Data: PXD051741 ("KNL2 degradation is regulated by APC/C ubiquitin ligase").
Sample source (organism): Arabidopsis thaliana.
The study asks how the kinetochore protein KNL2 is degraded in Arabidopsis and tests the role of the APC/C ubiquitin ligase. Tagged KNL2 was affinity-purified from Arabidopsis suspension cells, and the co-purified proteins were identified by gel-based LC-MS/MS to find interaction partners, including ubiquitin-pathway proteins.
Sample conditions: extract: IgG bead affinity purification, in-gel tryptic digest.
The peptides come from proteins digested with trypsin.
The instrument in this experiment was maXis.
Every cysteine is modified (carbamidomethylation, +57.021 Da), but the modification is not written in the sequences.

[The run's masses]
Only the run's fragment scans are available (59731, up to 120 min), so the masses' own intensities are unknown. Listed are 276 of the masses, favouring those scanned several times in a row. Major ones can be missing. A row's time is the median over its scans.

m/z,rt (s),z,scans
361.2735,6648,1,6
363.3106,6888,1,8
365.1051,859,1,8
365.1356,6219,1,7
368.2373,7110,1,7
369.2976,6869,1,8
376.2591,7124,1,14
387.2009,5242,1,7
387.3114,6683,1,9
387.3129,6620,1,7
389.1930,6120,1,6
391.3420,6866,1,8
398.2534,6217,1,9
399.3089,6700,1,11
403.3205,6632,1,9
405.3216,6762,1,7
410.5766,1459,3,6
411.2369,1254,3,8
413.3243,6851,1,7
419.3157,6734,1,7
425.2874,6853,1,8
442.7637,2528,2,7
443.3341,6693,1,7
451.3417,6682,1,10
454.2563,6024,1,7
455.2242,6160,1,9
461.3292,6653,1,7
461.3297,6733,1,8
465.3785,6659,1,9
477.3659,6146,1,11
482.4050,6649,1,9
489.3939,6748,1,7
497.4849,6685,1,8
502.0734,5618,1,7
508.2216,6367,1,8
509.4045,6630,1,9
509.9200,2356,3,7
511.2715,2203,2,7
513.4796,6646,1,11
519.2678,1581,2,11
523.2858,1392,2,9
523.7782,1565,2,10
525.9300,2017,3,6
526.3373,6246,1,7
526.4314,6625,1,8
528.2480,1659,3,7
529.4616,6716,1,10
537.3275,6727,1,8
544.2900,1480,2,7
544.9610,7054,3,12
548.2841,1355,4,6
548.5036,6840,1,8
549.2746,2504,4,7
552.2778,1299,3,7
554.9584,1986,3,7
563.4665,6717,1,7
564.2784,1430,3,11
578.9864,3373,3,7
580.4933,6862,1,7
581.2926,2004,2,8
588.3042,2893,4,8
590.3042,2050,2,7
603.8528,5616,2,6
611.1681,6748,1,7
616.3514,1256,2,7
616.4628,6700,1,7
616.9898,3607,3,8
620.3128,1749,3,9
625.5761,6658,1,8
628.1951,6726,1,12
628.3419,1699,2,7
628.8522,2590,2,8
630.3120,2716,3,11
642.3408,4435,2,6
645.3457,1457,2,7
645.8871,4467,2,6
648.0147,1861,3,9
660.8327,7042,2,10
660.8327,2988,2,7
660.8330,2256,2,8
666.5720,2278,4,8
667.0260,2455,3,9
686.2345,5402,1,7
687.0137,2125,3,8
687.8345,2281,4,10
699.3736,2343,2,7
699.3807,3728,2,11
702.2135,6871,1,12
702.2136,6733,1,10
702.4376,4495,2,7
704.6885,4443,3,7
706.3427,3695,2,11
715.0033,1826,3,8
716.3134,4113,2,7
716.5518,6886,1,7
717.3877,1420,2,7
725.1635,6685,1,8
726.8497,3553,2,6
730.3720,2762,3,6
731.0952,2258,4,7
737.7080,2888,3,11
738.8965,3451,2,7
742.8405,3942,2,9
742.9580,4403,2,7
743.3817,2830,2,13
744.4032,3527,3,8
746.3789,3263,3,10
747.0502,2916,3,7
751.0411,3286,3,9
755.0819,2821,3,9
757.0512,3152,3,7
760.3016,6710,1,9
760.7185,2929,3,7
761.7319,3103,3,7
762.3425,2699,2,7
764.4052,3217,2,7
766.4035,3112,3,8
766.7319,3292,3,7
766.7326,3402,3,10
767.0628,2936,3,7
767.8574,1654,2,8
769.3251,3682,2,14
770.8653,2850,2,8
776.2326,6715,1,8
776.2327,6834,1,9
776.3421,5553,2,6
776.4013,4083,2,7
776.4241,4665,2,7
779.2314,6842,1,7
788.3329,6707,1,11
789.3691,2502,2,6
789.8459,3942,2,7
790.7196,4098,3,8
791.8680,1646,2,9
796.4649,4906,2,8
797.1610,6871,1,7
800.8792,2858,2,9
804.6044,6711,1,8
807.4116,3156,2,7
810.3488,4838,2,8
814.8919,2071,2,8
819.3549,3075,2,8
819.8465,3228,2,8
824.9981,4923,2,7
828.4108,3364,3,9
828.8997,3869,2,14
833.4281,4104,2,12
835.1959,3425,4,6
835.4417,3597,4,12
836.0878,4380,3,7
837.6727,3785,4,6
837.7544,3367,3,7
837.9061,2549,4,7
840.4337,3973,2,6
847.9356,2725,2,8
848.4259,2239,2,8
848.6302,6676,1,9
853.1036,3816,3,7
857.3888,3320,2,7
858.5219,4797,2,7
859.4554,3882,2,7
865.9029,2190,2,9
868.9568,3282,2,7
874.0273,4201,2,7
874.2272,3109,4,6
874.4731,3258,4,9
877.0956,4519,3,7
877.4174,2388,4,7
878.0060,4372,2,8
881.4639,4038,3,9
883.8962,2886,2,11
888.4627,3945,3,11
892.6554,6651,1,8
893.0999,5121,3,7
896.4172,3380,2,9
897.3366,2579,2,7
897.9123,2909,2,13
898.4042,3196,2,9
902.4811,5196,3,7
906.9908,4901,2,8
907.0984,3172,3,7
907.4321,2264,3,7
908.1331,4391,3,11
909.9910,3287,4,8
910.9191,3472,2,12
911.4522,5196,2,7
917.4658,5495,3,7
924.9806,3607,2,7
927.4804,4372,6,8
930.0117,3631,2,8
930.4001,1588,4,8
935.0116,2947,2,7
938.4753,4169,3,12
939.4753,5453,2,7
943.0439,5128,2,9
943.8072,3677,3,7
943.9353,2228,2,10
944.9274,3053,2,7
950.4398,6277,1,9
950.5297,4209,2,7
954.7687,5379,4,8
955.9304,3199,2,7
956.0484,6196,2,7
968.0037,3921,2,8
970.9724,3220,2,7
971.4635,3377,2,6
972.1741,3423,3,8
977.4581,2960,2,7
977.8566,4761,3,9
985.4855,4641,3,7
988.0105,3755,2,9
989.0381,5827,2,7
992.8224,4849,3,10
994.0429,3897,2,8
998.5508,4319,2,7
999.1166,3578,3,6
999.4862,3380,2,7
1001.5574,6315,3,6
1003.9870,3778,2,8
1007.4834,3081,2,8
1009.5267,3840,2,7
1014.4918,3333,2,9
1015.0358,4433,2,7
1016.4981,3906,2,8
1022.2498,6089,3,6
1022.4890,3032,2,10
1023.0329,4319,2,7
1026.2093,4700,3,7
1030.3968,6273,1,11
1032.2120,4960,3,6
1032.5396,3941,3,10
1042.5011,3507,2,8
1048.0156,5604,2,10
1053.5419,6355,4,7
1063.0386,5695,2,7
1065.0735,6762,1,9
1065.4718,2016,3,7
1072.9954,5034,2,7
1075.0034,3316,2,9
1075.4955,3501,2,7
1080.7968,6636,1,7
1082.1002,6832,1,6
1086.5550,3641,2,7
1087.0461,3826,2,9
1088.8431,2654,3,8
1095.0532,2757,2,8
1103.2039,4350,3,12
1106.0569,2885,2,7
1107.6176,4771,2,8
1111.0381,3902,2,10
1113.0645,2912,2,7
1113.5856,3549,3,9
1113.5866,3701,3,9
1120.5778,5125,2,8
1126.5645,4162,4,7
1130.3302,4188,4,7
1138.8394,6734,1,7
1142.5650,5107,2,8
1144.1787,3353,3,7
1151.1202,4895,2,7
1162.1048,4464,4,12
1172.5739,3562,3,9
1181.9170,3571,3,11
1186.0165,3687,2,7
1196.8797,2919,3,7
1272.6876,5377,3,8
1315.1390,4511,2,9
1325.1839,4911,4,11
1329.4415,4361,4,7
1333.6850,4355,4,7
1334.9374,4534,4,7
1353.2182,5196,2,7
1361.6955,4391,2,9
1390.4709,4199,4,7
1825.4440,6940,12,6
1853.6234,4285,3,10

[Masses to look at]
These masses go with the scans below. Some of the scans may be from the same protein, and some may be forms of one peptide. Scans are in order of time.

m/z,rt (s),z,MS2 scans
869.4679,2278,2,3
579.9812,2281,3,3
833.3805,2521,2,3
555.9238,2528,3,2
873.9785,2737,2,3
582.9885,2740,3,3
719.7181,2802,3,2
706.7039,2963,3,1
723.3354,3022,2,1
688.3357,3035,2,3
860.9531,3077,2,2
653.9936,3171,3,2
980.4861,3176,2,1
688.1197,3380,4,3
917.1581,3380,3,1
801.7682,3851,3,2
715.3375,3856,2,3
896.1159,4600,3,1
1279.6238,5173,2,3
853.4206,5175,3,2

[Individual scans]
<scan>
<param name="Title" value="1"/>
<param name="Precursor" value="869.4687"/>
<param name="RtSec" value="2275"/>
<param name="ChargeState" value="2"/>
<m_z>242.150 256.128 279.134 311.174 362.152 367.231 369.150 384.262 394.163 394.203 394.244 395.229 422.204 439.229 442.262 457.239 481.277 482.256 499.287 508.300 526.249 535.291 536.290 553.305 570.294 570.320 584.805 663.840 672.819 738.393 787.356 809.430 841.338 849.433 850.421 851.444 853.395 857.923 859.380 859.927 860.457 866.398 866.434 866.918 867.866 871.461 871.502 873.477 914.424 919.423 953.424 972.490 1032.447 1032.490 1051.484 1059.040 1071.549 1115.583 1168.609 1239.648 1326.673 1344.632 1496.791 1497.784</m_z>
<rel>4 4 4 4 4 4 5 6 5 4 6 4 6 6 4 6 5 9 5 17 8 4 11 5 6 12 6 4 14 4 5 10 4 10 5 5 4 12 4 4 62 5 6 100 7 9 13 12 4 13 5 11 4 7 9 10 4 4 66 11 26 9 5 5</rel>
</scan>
Candidate: QLGLSAPVYATEPVHR
Certainty: 99%
Protein: Cleavage and polyadenylation specificity factor subunit 2 (CPSF100, Q9LKF9)
Annotated peaks: 508.300 [y4] | 738.393 [y6] | 809.430 [y7] | 972.490 [y8] | 1071.549 [y9] | 536.290 [y9^2+] | 1168.609 [y10] | 584.805 [y10^2+] | 1239.648 [y11] | 1326.673 [y12] | 663.840 [y12^2+] | 1496.791 [y14] | 242.150 [b2] | 499.287 [b5] | 570.320 [b6] | 394.244 [b4-H2O] | 395.229 [b4-NH3] | 481.277 [b5-H2O] | 482.256 [b5-NH3] | 553.305 [b6-NH3] | 860.457 [precursor-H2O^2+] | 256.128 [int(SAP)] | 1497.784 [y14 isotope]

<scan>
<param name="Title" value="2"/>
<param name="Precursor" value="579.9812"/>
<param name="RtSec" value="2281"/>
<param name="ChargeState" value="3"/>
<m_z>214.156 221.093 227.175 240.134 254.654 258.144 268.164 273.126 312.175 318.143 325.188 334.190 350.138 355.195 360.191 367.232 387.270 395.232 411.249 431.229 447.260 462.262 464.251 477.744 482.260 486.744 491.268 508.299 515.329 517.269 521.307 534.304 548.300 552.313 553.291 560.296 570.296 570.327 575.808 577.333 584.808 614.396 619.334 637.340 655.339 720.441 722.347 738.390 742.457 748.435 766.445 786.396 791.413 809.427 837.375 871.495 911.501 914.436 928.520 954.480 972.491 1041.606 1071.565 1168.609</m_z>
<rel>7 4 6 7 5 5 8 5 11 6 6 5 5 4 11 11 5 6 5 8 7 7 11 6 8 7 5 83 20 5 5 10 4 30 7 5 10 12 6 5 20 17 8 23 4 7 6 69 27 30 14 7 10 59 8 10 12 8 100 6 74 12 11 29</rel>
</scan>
The same neutral mass as scan 1, in a different charge state and at about the same time. Shared peaks include that scan's b6, y4, y6, y7, y8, y9, y10 and y10^2+.
Candidate: QLGLSAPVYATEPVHR
Certainty: 99%
Protein: Cleavage and polyadenylation specificity factor subunit 2 (CPSF100, Q9LKF9)
Annotated peaks: 312.175 [y2] | 411.249 [y3] | 508.299 [y4] | 254.654 [y4^2+] | 637.340 [y5] | 738.390 [y6] | 809.427 [y7] | 972.491 [y8] | 486.744 [y8^2+] | 1071.565 [y9] | 1168.609 [y10] | 584.808 [y10^2+] | 570.327 [b6] | 766.445 [b8] | 491.268 [y4-NH3] | 619.334 [y5-H2O] | 791.413 [y7-H2O] | 954.480 [y8-H2O] | 477.744 [y8-H2O^2+] | 575.808 [y10-H2O^2+] | 655.339 [y12-NH3^2+] | 395.232 [b4-NH3] | 482.260 [b5-NH3] | 552.313 [b6-H2O] | 553.291 [b6-NH3] | 748.435 [b8-H2O] | 911.501 [b9-H2O] | 214.156 [a2] | 240.134 [int(GLS-H2O)] | 258.144 [int(GLS)] | 268.164 [int(APV)] | 334.190 [int(PVH)] | 355.195 [int(SAPV)] | 360.191 [int(PVY)] | 431.229 [int(APVY)]

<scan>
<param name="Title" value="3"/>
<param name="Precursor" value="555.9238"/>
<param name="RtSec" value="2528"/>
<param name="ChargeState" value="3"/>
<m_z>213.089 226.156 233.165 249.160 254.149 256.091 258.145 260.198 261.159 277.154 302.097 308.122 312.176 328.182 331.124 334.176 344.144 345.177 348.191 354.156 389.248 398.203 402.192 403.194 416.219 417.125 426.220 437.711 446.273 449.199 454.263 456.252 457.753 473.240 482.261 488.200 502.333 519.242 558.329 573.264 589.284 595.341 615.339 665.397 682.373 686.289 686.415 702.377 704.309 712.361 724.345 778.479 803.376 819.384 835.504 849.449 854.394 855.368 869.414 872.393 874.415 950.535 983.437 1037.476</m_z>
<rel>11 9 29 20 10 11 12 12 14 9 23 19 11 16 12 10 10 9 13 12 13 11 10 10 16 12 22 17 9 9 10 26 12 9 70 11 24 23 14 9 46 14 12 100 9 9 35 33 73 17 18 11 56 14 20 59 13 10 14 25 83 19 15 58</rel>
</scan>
Candidate: DGEDVIYAVDYNHR
Certainty: 99%
Protein: Cleavage and polyadenylation specificity factor subunit 2 (CPSF100, Q9LKF9)
Annotated peaks: 312.176 [y2] | 426.220 [y3] | 589.284 [y4] | 704.309 [y5] | 803.376 [y6] | 402.192 [y6^2+] | 874.415 [y7] | 437.711 [y7^2+] | 1037.476 [y8] | 519.242 [y8^2+] | 302.097 [b3] | 417.125 [b4] | 344.144 [y5-NH3^2+] | 334.176 [int(YAV)] | 348.191 [int(IYA)] | 449.199 [int(YAVD)]

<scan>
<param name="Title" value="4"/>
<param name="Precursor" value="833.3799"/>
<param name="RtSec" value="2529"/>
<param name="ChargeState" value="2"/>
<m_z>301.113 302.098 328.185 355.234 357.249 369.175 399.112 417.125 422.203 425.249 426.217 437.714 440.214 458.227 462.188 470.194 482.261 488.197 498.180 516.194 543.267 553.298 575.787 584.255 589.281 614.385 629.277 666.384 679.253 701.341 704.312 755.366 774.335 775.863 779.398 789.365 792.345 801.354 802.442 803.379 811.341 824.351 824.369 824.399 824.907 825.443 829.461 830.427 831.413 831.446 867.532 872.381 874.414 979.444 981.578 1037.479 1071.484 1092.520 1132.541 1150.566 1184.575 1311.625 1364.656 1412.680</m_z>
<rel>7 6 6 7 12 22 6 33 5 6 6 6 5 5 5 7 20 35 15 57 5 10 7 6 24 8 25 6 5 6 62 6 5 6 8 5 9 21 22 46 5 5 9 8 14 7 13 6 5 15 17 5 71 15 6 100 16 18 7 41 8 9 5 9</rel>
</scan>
The same neutral mass as scan 3, in a different charge state and at about the same time. Recurring here: that scan's b4, y3, y4, y5, y6, y7, y7^2+ and y8.
Candidate: DGEDVIYAVDYNHR
Certainty: 99%
Protein: Cleavage and polyadenylation specificity factor subunit 2 (CPSF100, Q9LKF9)
Annotated peaks: 426.217 [y3] | 589.281 [y4] | 704.312 [y5] | 803.379 [y6] | 874.414 [y7] | 437.714 [y7^2+] | 1037.479 [y8] | 1150.566 [y9] | 575.787 [y9^2+] | 1364.656 [y11] | 775.863 [y13^2+] | 302.098 [b3] | 417.125 [b4] | 516.194 [b5] | 629.277 [b6] | 792.345 [b7] | 1132.541 [y9-H2O] | 399.112 [b4-H2O] | 498.180 [b5-H2O] | 774.335 [b7-H2O] | 488.197 [a5] | 824.369 [precursor-H2O^2+] | 328.185 [int(DVI)]

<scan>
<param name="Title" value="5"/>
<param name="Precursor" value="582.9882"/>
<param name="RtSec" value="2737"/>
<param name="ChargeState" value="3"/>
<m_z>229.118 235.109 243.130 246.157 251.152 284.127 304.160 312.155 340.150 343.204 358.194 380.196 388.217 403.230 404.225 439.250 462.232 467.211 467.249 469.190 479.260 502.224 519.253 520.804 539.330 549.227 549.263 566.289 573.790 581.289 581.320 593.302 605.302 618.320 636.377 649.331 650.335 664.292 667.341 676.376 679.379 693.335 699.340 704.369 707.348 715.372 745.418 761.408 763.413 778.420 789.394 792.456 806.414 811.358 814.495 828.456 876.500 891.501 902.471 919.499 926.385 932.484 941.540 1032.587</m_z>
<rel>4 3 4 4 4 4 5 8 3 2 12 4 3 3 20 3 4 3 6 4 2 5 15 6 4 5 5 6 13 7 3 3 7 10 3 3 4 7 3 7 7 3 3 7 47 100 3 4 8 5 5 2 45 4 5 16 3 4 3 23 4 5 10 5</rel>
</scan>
Candidate: HLEVGGNVLLPVDTAGR
Certainty: 99%
Protein: Cleavage and polyadenylation specificity factor subunit 2 (CPSF100, Q9LKF9)
Annotated peaks: 404.225 [y4] | 519.253 [y5] | 618.320 [y6] | 715.372 [y7] | 358.194 [y7^2+] | 828.456 [y8] | 941.540 [y9] | 520.804 [y10^2+] | 251.152 [b2] | 380.196 [b3] | 479.260 [b4] | 593.302 [b6] | 707.348 [b7] | 806.414 [b8] | 919.499 [b9] | 1032.587 [b10] | 502.224 [y5-NH3] | 789.394 [b8-NH3] | 902.471 [b9-NH3] | 778.420 [a8] | 891.501 [a9] | 229.118 [int(EV)] | 312.155 [int(PVD)]

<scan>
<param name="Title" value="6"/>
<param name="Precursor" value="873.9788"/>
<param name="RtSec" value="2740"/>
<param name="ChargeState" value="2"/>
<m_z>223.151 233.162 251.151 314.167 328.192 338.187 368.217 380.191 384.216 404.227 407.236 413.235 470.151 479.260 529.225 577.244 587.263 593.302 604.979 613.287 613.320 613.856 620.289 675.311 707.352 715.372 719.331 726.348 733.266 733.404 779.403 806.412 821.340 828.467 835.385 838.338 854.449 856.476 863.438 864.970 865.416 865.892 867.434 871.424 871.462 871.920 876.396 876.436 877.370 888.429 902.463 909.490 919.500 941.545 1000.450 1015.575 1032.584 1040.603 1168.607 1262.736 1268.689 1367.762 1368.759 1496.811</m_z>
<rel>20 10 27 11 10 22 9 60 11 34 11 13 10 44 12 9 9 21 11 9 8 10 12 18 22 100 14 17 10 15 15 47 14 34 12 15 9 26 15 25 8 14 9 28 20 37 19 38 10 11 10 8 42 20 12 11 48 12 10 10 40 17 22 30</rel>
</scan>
The same neutral mass as scan 5, at another charge and at about the same time. Shared peaks include scan 5's b7, b8, b9, b10, y4, y7, y8 and y9.
Candidate: HLEVGGNVLLPVDTAGR
Certainty: 99%
Protein: Cleavage and polyadenylation specificity factor subunit 2 (CPSF100, Q9LKF9)
Annotated peaks: 404.227 [y4] | 715.372 [y7] | 828.467 [y8] | 941.545 [y9] | 1040.603 [y10] | 1268.689 [y13] | 1367.762 [y14] | 1496.811 [y15] | 251.151 [b2] | 380.191 [b3] | 479.260 [b4] | 593.302 [b6] | 707.352 [b7] | 806.412 [b8] | 919.500 [b9] | 1032.584 [b10] | 902.463 [b9-NH3] | 1015.575 [b10-NH3] | 223.151 [a2] | 864.970 [precursor-H2O^2+] | 1368.759 [y14 isotope]

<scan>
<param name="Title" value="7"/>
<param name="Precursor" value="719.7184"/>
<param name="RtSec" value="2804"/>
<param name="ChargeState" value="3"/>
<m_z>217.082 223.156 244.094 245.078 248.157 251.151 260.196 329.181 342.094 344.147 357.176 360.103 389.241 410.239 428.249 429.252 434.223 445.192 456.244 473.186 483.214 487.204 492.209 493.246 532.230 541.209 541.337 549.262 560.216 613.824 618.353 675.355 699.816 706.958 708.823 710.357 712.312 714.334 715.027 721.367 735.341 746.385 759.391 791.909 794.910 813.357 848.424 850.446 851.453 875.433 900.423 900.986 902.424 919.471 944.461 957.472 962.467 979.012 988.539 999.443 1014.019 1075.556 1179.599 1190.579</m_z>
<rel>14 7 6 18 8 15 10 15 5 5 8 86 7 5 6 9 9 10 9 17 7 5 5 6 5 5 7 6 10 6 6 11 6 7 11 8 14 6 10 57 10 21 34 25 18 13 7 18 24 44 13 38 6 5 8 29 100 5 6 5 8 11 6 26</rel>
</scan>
Candidate: GEGIVIAPHVAGHMLGGSIWR
Certainty: 90%
Protein: Cleavage and polyadenylation specificity factor subunit 2 (CPSF100, Q9LKF9)
Annotated peaks: 675.355 [y6] | 919.471 [y8] | 759.391 [y14^2+] | 794.910 [y15^2+] | 851.453 [y16^2+] | 900.986 [y17^2+] | 244.094 [b3] | 357.176 [b4] | 456.244 [b5] | 329.181 [a4] | 428.249 [a5]

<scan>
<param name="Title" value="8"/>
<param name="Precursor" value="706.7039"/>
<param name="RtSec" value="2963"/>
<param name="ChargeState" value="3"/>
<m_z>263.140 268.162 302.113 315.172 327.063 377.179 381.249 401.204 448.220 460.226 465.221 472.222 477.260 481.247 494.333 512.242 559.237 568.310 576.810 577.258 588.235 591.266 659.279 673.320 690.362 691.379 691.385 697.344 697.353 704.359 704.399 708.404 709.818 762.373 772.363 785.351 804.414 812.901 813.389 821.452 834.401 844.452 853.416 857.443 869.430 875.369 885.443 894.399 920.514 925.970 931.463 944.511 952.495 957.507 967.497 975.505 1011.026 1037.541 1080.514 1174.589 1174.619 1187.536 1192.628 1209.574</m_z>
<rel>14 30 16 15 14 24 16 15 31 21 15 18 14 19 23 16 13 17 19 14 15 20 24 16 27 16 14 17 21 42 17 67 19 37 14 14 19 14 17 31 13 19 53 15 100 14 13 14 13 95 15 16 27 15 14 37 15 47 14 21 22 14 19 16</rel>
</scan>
Candidate: PAVLITDAYHALYTNQTAR
Certainty: 99%
Protein: Cleavage and polyadenylation specificity factor subunit 2 (CPSF100, Q9LKF9)
Annotated peaks: 690.362 [y6] | 853.416 [y7] | 1037.541 [y9] | 1174.589 [y10] | 762.373 [y13^2+] | 812.901 [y14^2+] | 869.430 [y15^2+] | 925.970 [y16^2+] | 975.505 [y17^2+] | 1011.026 [y18^2+] | 268.162 [b3] | 381.249 [b4] | 494.333 [b5] | 944.511 [b9] | 576.810 [b11^2+] | 673.320 [y6-NH3] | 401.204 [int(ITDA)]

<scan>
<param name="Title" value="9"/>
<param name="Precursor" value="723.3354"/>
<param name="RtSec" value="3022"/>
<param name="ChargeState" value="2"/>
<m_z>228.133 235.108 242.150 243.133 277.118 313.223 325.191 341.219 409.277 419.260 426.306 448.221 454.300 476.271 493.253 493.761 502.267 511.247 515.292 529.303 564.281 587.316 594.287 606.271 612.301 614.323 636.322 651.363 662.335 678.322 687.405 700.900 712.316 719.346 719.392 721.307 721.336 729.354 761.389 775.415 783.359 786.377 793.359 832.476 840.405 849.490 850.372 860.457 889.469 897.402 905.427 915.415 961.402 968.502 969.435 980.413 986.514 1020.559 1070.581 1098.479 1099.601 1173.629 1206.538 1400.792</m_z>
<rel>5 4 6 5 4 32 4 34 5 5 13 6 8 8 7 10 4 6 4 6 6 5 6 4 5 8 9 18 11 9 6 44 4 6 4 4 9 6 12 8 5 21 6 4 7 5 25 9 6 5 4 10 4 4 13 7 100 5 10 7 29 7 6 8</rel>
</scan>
Candidate: SFLEWM(ox)SDSISK
Certainty: 90%
Protein: Cleavage and polyadenylation specificity factor subunit 2 (CPSF100, Q9LKF9)
Annotated peaks: 636.322 [y6] | 783.359 [y7] | 969.435 [y8] | 1098.479 [y9] | 235.108 [b2]

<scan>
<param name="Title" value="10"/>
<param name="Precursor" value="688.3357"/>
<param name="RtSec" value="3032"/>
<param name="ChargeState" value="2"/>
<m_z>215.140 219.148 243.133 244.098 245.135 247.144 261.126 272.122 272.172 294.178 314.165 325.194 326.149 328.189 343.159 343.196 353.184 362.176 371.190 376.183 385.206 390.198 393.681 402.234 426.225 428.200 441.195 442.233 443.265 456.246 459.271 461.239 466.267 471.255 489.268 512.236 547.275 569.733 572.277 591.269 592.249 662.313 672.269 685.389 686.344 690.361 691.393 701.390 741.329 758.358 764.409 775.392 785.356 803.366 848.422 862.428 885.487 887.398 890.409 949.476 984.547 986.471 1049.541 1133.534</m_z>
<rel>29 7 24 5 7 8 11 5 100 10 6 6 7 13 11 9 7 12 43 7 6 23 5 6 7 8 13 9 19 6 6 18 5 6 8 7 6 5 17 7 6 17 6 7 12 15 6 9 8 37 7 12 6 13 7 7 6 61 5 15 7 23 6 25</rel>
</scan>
Candidate: EIFVEWANDPR
Certainty: 99%
Protein: Cleavage and polyadenylation specificity factor subunit 2 (CPSF100, Q9LKF9)
Annotated peaks: 272.172 [y2] | 572.277 [y5] | 758.358 [y6] | 887.398 [y7] | 986.471 [y8] | 1133.534 [y9] | 243.133 [b2] | 390.198 [b3] | 489.268 [b4] | 741.329 [y6-NH3] | 471.255 [b4-H2O] | 215.140 [a2] | 219.148 [int(FV-CO)] | 247.144 [int(FV)] | 376.183 [int(FVE)]

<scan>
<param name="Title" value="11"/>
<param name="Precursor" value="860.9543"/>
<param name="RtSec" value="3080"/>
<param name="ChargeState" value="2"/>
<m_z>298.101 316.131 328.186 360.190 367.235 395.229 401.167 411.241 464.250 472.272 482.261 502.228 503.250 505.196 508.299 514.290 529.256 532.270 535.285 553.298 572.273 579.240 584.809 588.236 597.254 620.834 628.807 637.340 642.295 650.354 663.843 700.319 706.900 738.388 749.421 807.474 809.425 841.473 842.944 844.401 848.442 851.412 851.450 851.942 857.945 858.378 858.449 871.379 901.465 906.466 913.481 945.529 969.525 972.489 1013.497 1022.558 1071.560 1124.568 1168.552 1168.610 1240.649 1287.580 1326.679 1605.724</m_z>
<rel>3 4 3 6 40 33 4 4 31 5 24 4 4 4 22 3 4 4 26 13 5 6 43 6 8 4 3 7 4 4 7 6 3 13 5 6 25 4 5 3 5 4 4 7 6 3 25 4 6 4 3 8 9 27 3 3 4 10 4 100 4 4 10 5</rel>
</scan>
Against scan 2, this peptide measures about 17.03 Da lighter. Shared peaks include that scan's y4, y5, y6, y7, y8, y9, y10 and y10^2+. Shifted by that mass: scan 2's b6 to 553.298, b8 to 749.421.
Candidate: (pyro)-QLGLSAPVYATEPVHR
Certainty: 99%
Protein: Cleavage and polyadenylation specificity factor subunit 2 (CPSF100, Q9LKF9)
Annotated peaks: 411.241 [y3] | 508.299 [y4] | 637.340 [y5] | 738.388 [y6] | 809.425 [y7] | 972.489 [y8] | 1071.560 [y9] | 1168.610 [y10] | 584.809 [y10^2+] | 1326.679 [y12] | 663.843 [y12^2+] | 395.229 [b4] | 482.261 [b5] | 553.298 [b6] | 650.354 [b7] | 749.421 [b8] | 464.250 [b5-H2O] | 535.285 [b6-H2O] | 367.235 [a4] | 851.942 [precursor-H2O^2+] | 360.190 [int(PVY)]

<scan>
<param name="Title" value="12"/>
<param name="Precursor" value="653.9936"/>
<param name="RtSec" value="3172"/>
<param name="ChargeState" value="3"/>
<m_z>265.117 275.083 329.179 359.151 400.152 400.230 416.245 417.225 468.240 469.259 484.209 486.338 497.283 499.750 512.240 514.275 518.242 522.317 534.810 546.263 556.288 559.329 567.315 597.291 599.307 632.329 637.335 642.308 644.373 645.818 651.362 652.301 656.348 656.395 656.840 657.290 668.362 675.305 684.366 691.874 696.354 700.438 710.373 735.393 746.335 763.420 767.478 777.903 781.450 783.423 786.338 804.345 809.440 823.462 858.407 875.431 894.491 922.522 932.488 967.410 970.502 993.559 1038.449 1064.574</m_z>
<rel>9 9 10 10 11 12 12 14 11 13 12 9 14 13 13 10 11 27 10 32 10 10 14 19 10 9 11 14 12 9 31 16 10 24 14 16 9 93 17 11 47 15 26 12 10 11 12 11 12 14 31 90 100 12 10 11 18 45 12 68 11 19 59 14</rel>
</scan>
Candidate: VPLAGEELIAYEEEQNR
Certainty: 99%
Protein: Cleavage and polyadenylation specificity factor subunit 2 (CPSF100, Q9LKF9)
Annotated peaks: 546.263 [y4] | 675.305 [y5] | 804.345 [y6] | 967.410 [y7] | 484.209 [y7^2+] | 1038.449 [y8] | 567.315 [b6] | 696.354 [b7] | 809.440 [b8] | 922.522 [b9] | 993.559 [b10] | 657.290 [y5-H2O] | 786.338 [y6-H2O] | 668.362 [a7] | 781.450 [a8] | 597.291 [int(PLAGEE)]

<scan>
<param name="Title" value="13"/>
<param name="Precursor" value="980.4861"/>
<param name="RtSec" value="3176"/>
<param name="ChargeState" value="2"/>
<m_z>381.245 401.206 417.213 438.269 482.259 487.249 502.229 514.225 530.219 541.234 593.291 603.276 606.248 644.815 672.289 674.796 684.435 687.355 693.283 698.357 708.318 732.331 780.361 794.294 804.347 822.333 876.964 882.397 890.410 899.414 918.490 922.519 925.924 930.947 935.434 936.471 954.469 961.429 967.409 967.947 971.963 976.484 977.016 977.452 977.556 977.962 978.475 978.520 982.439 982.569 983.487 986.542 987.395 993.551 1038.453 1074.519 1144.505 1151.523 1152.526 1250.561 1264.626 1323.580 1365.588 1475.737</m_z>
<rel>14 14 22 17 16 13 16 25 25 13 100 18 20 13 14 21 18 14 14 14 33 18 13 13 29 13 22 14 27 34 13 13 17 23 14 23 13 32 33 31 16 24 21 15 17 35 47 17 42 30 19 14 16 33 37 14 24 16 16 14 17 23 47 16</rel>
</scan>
The same neutral mass as scan 12, at another charge and at about the same time. Recurring here: that scan's b9, b10, y6, y7 and y8.
Candidate: VPLAGEELIAYEEEQNR
Certainty: 99%
Protein: Cleavage and polyadenylation specificity factor subunit 2 (CPSF100, Q9LKF9)
Annotated peaks: 417.213 [y3] | 804.347 [y6] | 967.409 [y7] | 1038.453 [y8] | 1151.523 [y9] | 1264.626 [y10] | 930.947 [y16^2+] | 381.245 [b4] | 438.269 [b5] | 922.519 [b9] | 993.551 [b10] | 971.963 [precursor-NH3^2+] | 1152.526 [y9 isotope]

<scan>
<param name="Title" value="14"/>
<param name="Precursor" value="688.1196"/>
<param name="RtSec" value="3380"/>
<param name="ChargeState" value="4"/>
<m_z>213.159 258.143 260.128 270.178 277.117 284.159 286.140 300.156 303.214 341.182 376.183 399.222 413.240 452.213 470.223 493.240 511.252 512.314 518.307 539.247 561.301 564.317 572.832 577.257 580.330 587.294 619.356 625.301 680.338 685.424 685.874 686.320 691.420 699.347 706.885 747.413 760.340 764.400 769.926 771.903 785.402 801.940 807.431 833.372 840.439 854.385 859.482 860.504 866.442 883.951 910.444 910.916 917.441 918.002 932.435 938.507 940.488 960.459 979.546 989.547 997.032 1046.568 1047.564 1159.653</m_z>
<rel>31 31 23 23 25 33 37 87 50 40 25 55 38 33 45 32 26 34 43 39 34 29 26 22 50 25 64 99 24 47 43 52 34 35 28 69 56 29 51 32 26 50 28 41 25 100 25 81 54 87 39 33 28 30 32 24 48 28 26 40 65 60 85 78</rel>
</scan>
Candidate: VASTIDAVLLSHPDTLHIGALPYAM(ox)K
Certainty: 90%
Protein: Cleavage and polyadenylation specificity factor subunit 2 (CPSF100, Q9LKF9)
Annotated peaks: 625.301 [y5] | 866.442 [y8] | 771.903 [y14^2+] | 840.439 [y15^2+] | 883.951 [y16^2+] | 940.488 [y17^2+] | 997.032 [y18^2+] | 1046.568 [y19^2+] | 258.143 [b3] | 587.294 [b6] | 277.117 [y2-NH3] | 561.301 [y5-CH4SO] | 341.182 [b4-H2O] | 286.140 [int(DAV)] | 300.156 [int(IDA)] | 399.222 [int(IDAV)]

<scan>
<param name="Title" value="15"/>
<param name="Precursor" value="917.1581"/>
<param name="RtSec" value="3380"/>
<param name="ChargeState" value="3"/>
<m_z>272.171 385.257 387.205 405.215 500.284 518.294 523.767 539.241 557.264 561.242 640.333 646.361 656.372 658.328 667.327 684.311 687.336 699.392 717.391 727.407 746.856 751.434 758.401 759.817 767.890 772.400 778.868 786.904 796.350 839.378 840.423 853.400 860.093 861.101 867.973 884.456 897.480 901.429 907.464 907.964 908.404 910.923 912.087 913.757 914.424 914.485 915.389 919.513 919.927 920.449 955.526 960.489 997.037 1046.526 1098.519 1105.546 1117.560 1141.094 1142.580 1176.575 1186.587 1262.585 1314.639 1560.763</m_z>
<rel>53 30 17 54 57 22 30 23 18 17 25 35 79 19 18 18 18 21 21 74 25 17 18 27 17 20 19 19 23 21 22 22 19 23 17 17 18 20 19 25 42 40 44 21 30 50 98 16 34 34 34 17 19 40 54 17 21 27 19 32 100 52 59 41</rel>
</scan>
Candidate: VASTIDAVLLSHPDTLHIGALPYAM(ox)K
Certainty: 60%
Protein: Cleavage and polyadenylation specificity factor subunit 2 (CPSF100, Q9LKF9), if the peptide is right
Annotated peaks: 405.215 [y7^2+] | 840.423 [y15^2+] | 997.037 [y18^2+] | 658.328 [b7] | 640.333 [b7-H2O]
Likely co-fragmented peptide: GFTVLQACEVAGVDIPR (2+), giving 272.171 [y2] | 385.257 [y3] | 500.284 [y4] | 518.294 [b5] | 656.372 [y6] | 717.391 [b7] | 727.407 [y7] | 955.526 [y9] | 1176.575 [b11] | 1186.587 [y11] | 1314.639 [y12] | 1560.763 [b15]

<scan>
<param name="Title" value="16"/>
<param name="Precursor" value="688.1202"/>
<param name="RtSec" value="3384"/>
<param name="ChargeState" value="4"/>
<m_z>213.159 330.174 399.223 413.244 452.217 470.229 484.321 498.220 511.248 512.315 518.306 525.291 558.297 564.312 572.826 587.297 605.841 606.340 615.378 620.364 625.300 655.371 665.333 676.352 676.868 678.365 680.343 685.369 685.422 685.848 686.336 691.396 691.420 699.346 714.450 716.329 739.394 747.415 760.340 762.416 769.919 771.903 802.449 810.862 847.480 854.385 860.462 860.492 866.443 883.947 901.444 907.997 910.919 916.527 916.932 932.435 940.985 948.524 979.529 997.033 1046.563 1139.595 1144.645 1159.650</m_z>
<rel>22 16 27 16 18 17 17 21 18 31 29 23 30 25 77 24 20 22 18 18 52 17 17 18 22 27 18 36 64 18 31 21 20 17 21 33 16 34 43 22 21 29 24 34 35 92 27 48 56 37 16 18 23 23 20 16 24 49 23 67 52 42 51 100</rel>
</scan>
Same precursor as scan 14 and at about the same time. The peaks in common include scan 14's b6, y5, y8, y14^2+, y16^2+, y18^2+ and y19^2+.
Candidate: VASTIDAVLLSHPDTLHIGALPYAM(ox)K
Certainty: 90%
Protein: Cleavage and polyadenylation specificity factor subunit 2 (CPSF100, Q9LKF9)
Annotated peaks: 625.300 [y5] | 866.443 [y8] | 979.529 [y9] | 771.903 [y14^2+] | 883.947 [y16^2+] | 997.033 [y18^2+] | 1046.563 [y19^2+] | 1139.595 [y21^2+] | 860.462 [y24^3+] | 587.297 [b6] | 802.449 [y8-CH4SO] | 739.394 [b8-H2O] | 399.223 [int(IDAV)]

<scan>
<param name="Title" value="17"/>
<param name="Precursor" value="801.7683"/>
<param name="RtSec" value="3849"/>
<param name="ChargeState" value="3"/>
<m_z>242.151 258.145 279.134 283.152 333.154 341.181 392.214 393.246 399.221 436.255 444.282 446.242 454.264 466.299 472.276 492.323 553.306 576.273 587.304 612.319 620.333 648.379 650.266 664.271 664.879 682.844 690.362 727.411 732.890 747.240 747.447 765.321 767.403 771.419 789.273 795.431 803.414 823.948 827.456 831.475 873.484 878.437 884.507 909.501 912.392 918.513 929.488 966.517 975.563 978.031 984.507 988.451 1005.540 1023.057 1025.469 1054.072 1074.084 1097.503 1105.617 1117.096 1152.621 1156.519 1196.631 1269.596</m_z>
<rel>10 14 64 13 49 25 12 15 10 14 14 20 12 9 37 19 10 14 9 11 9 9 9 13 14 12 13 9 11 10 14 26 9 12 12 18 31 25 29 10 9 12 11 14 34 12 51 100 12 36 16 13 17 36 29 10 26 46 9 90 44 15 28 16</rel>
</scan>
Relative to scan 14, this peptide measures about 346.17 Da lighter. The peaks in common include that scan's b3 and b6. Moved by the same mass, divided by the ion's charge: that scan's y5 to 279.134 (y2 here), y17^2+ to 767.403 (y14^2+ here), y18^2+ to 823.948 (y15^2+ here), y19^2+ to 873.484 (y16^2+ here).
Candidate: VASTIDAVLLSHPDTLHIGALPY
Certainty: 99%
Protein: Cleavage and polyadenylation specificity factor subunit 2 (CPSF100, Q9LKF9)
Annotated peaks: 279.134 [y2] | 392.214 [y3] | 1196.631 [y11] | 767.403 [y14^2+] | 823.948 [y15^2+] | 873.484 [y16^2+] | 966.517 [y18^2+] | 1023.057 [y19^2+] | 1117.096 [y21^2+] | 1152.621 [y22^2+] | 258.145 [b3] | 472.276 [b5] | 587.304 [b6] | 341.181 [b4-H2O] | 454.264 [b5-H2O] | 1054.072 [b21-H2O^2+] | 444.282 [a5] | 242.151 [int(IGA)] | 399.221 [int(IDAV)]

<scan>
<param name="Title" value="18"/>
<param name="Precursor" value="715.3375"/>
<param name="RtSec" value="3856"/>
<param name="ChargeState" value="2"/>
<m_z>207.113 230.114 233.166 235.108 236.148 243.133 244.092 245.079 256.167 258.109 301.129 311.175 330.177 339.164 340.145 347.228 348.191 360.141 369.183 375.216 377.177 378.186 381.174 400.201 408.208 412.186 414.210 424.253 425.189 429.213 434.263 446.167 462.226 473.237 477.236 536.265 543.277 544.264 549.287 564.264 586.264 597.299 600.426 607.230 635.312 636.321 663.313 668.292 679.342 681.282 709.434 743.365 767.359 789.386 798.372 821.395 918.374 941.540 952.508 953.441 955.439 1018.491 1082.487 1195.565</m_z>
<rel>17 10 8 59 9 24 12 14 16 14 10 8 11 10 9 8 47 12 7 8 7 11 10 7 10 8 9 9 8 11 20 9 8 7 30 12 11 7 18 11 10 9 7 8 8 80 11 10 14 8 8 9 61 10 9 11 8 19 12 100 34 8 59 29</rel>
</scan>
Against scan 9, this peptide measures about 16.00 Da lighter. Shared peaks include scan 9's b2 and y6. Moved by the same mass: scan 9's y7 to 767.359, y8 to 953.441, y9 to 1082.487.
Candidate: SFLEWMSDSISK
Certainty: 99%
Protein: Cleavage and polyadenylation specificity factor subunit 2 (CPSF100, Q9LKF9)
Annotated peaks: 347.228 [y3] | 434.263 [y4] | 549.287 [y5] | 636.321 [y6] | 767.359 [y7] | 953.441 [y8] | 1082.487 [y9] | 1195.565 [y10] | 235.108 [b2] | 348.191 [b3] | 477.236 [b4] | 663.313 [b5] | 330.177 [b3-H2O] | 207.113 [a2] | 243.133 [int(LE)] | 429.213 [int(LEW)]

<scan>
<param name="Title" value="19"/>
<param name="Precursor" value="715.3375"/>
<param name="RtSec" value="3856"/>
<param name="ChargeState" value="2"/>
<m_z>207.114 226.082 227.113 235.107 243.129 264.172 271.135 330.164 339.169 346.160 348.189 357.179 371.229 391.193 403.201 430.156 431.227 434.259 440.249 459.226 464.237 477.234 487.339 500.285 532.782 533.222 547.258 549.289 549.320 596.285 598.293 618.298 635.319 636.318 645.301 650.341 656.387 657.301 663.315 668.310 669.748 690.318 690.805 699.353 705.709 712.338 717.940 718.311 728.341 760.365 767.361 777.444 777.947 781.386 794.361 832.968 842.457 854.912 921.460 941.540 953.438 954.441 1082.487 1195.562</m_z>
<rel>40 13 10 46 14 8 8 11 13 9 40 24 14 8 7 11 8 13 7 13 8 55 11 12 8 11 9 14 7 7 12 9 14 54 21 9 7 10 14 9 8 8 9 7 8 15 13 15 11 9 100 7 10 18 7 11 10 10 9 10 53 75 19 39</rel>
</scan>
The same precursor as scan 18 and at about the same time. Recurring here: that scan's b5, y4, y5, y6, y7, y8, y9 and y10.
Candidate: SFLEWMSDSISK
Certainty: 99%
Protein: Cleavage and polyadenylation specificity factor subunit 2 (CPSF100, Q9LKF9)
Annotated peaks: 434.259 [y4] | 549.289 [y5] | 636.318 [y6] | 767.361 [y7] | 953.438 [y8] | 1082.487 [y9] | 1195.562 [y10] | 598.293 [y10^2+] | 235.107 [b2] | 348.189 [b3] | 477.234 [b4] | 663.315 [b5] | 794.361 [b6] | 618.298 [y6-H2O] | 533.222 [y9-NH3^2+] | 459.226 [b4-H2O] | 645.301 [b5-H2O] | 207.114 [a2] | 635.319 [a5]

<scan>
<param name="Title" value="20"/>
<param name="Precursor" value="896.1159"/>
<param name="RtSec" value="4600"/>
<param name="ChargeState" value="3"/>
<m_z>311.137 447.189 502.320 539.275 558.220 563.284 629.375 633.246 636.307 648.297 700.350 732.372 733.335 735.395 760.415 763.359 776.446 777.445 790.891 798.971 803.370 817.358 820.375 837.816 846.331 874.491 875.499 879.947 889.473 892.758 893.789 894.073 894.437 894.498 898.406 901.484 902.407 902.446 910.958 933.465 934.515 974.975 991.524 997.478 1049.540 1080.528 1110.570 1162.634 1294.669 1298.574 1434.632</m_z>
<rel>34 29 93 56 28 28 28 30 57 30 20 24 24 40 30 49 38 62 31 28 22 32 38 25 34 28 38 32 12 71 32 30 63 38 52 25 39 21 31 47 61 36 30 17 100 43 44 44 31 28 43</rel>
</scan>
Candidate: KQVSDFDLFTLDDIDSAFQNVIR
Certainty: 90%
Protein: Cleavage and polyadenylation specificity factor subunit 2 (CPSF100, Q9LKF9)
Annotated peaks: 629.375 [y5] | 776.446 [y6] | 934.515 [y8] | 1049.540 [y9] | 1162.634 [y10] | 820.375 [b7] | 933.465 [b8] | 1080.528 [b9] | 1294.669 [b11] | 803.370 [b7-NH3]

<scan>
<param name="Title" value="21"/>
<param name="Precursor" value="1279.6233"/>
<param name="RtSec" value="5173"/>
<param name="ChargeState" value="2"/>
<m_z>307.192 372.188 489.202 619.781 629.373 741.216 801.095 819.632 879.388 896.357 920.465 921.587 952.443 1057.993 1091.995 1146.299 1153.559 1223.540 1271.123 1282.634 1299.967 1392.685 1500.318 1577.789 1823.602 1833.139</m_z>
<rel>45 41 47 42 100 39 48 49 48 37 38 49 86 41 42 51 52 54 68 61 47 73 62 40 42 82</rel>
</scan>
Candidate: QVSDFDLFTLDDIDSAFQNVIR
Certainty: 60%
Protein: Cleavage and polyadenylation specificity factor subunit 2 (CPSF100, Q9LKF9), if the peptide is right
Annotated peaks: 629.373 [y5] | 1392.685 [y12] | 952.443 [b8] | 1271.123 [precursor-NH3^2+]

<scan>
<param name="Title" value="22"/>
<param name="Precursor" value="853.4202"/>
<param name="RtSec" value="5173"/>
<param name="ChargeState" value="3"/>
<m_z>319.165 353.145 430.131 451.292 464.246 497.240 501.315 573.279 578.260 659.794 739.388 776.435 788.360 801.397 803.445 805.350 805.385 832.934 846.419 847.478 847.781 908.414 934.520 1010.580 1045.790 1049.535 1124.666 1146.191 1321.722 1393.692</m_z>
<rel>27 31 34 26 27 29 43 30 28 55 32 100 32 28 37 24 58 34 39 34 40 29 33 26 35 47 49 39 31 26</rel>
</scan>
Against scan 20, this peptide measures about 128.09 Da lighter. Shared peaks include that scan's y6, y8 and y9. Shifted by that mass: that scan's b8 to 805.385 (b7 here).
Candidate: QVSDFDLFTLDDIDSAFQNVIR
Certainty: 90%
Protein: Cleavage and polyadenylation specificity factor subunit 2 (CPSF100, Q9LKF9)
Annotated peaks: 501.315 [y4] | 776.435 [y6] | 847.478 [y7] | 934.520 [y8] | 1049.535 [y9] | 805.385 [b7] | 788.360 [b7-NH3]

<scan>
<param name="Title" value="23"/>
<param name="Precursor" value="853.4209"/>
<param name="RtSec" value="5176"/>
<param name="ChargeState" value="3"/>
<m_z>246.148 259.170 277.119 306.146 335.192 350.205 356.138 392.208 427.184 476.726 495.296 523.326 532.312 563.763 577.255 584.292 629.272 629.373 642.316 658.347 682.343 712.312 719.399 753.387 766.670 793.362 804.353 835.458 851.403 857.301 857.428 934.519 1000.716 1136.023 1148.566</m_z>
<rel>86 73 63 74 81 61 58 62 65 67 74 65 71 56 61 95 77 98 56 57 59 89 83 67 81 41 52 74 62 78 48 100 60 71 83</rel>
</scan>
Candidate: QVSDFDLFTLDDIDSAFQNVIR
Certainty: 60%
Protein: Cleavage and polyadenylation specificity factor subunit 2 (CPSF100, Q9LKF9), if the peptide is right
Annotated peaks: 629.373 [y5] | 934.519 [y8] | 753.387 [y13^2+] | 577.255 [b5] | 1148.566 [b10-H2O]

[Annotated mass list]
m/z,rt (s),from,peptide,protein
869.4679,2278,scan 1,QLGLSAPVYATEPVHR,CPSF100
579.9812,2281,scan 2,QLGLSAPVYATEPVHR,CPSF100
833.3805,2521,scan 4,DGEDVIYAVDYNHR,CPSF100
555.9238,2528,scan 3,DGEDVIYAVDYNHR,CPSF100
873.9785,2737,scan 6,HLEVGGNVLLPVDTAGR,CPSF100
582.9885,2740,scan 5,HLEVGGNVLLPVDTAGR,CPSF100
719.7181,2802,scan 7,GEGIVIAPHVAGHMLGGSIWR,CPSF100
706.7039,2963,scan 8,PAVLITDAYHALYTNQTAR,CPSF100
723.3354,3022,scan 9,SFLEWM(ox)SDSISK,CPSF100
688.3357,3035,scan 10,EIFVEWANDPR,CPSF100
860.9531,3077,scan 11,(pyro)-QLGLSAPVYATEPVHR,CPSF100
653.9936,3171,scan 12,VPLAGEELIAYEEEQNR,CPSF100
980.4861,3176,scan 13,VPLAGEELIAYEEEQNR,CPSF100
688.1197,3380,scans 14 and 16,VASTIDAVLLSHPDTLHIGALPYAM(ox)K,CPSF100
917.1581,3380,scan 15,VASTIDAVLLSHPDTLHIGALPYAM(ox)K (uncertain),"CPSF100, if the peptide is right"
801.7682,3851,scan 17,VASTIDAVLLSHPDTLHIGALPY,CPSF100
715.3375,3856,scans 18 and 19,SFLEWMSDSISK,CPSF100
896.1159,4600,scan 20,KQVSDFDLFTLDDIDSAFQNVIR,CPSF100
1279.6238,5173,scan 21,QVSDFDLFTLDDIDSAFQNVIR (uncertain),"CPSF100, if the peptide is right"
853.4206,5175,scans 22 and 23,QVSDFDLFTLDDIDSAFQNVIR,CPSF100

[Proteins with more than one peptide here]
- Scans 1, 2, 3, 4, 5, 6, 7, 8, 9, 10, 11, 12, 13, 14, 16, 17, 18, 19, 20 and 22: 12 peptides of Cleavage and polyadenylation specificity factor subunit 2 (CPSF100, Q9LKF9). These scans cover residues 51-92, 106-128, 141-161, 165-178, 194-212, 226-242, 279-290, 338-348 and 383-399 of its 739 residues. Scans 15, 21 and 23 may belong here too.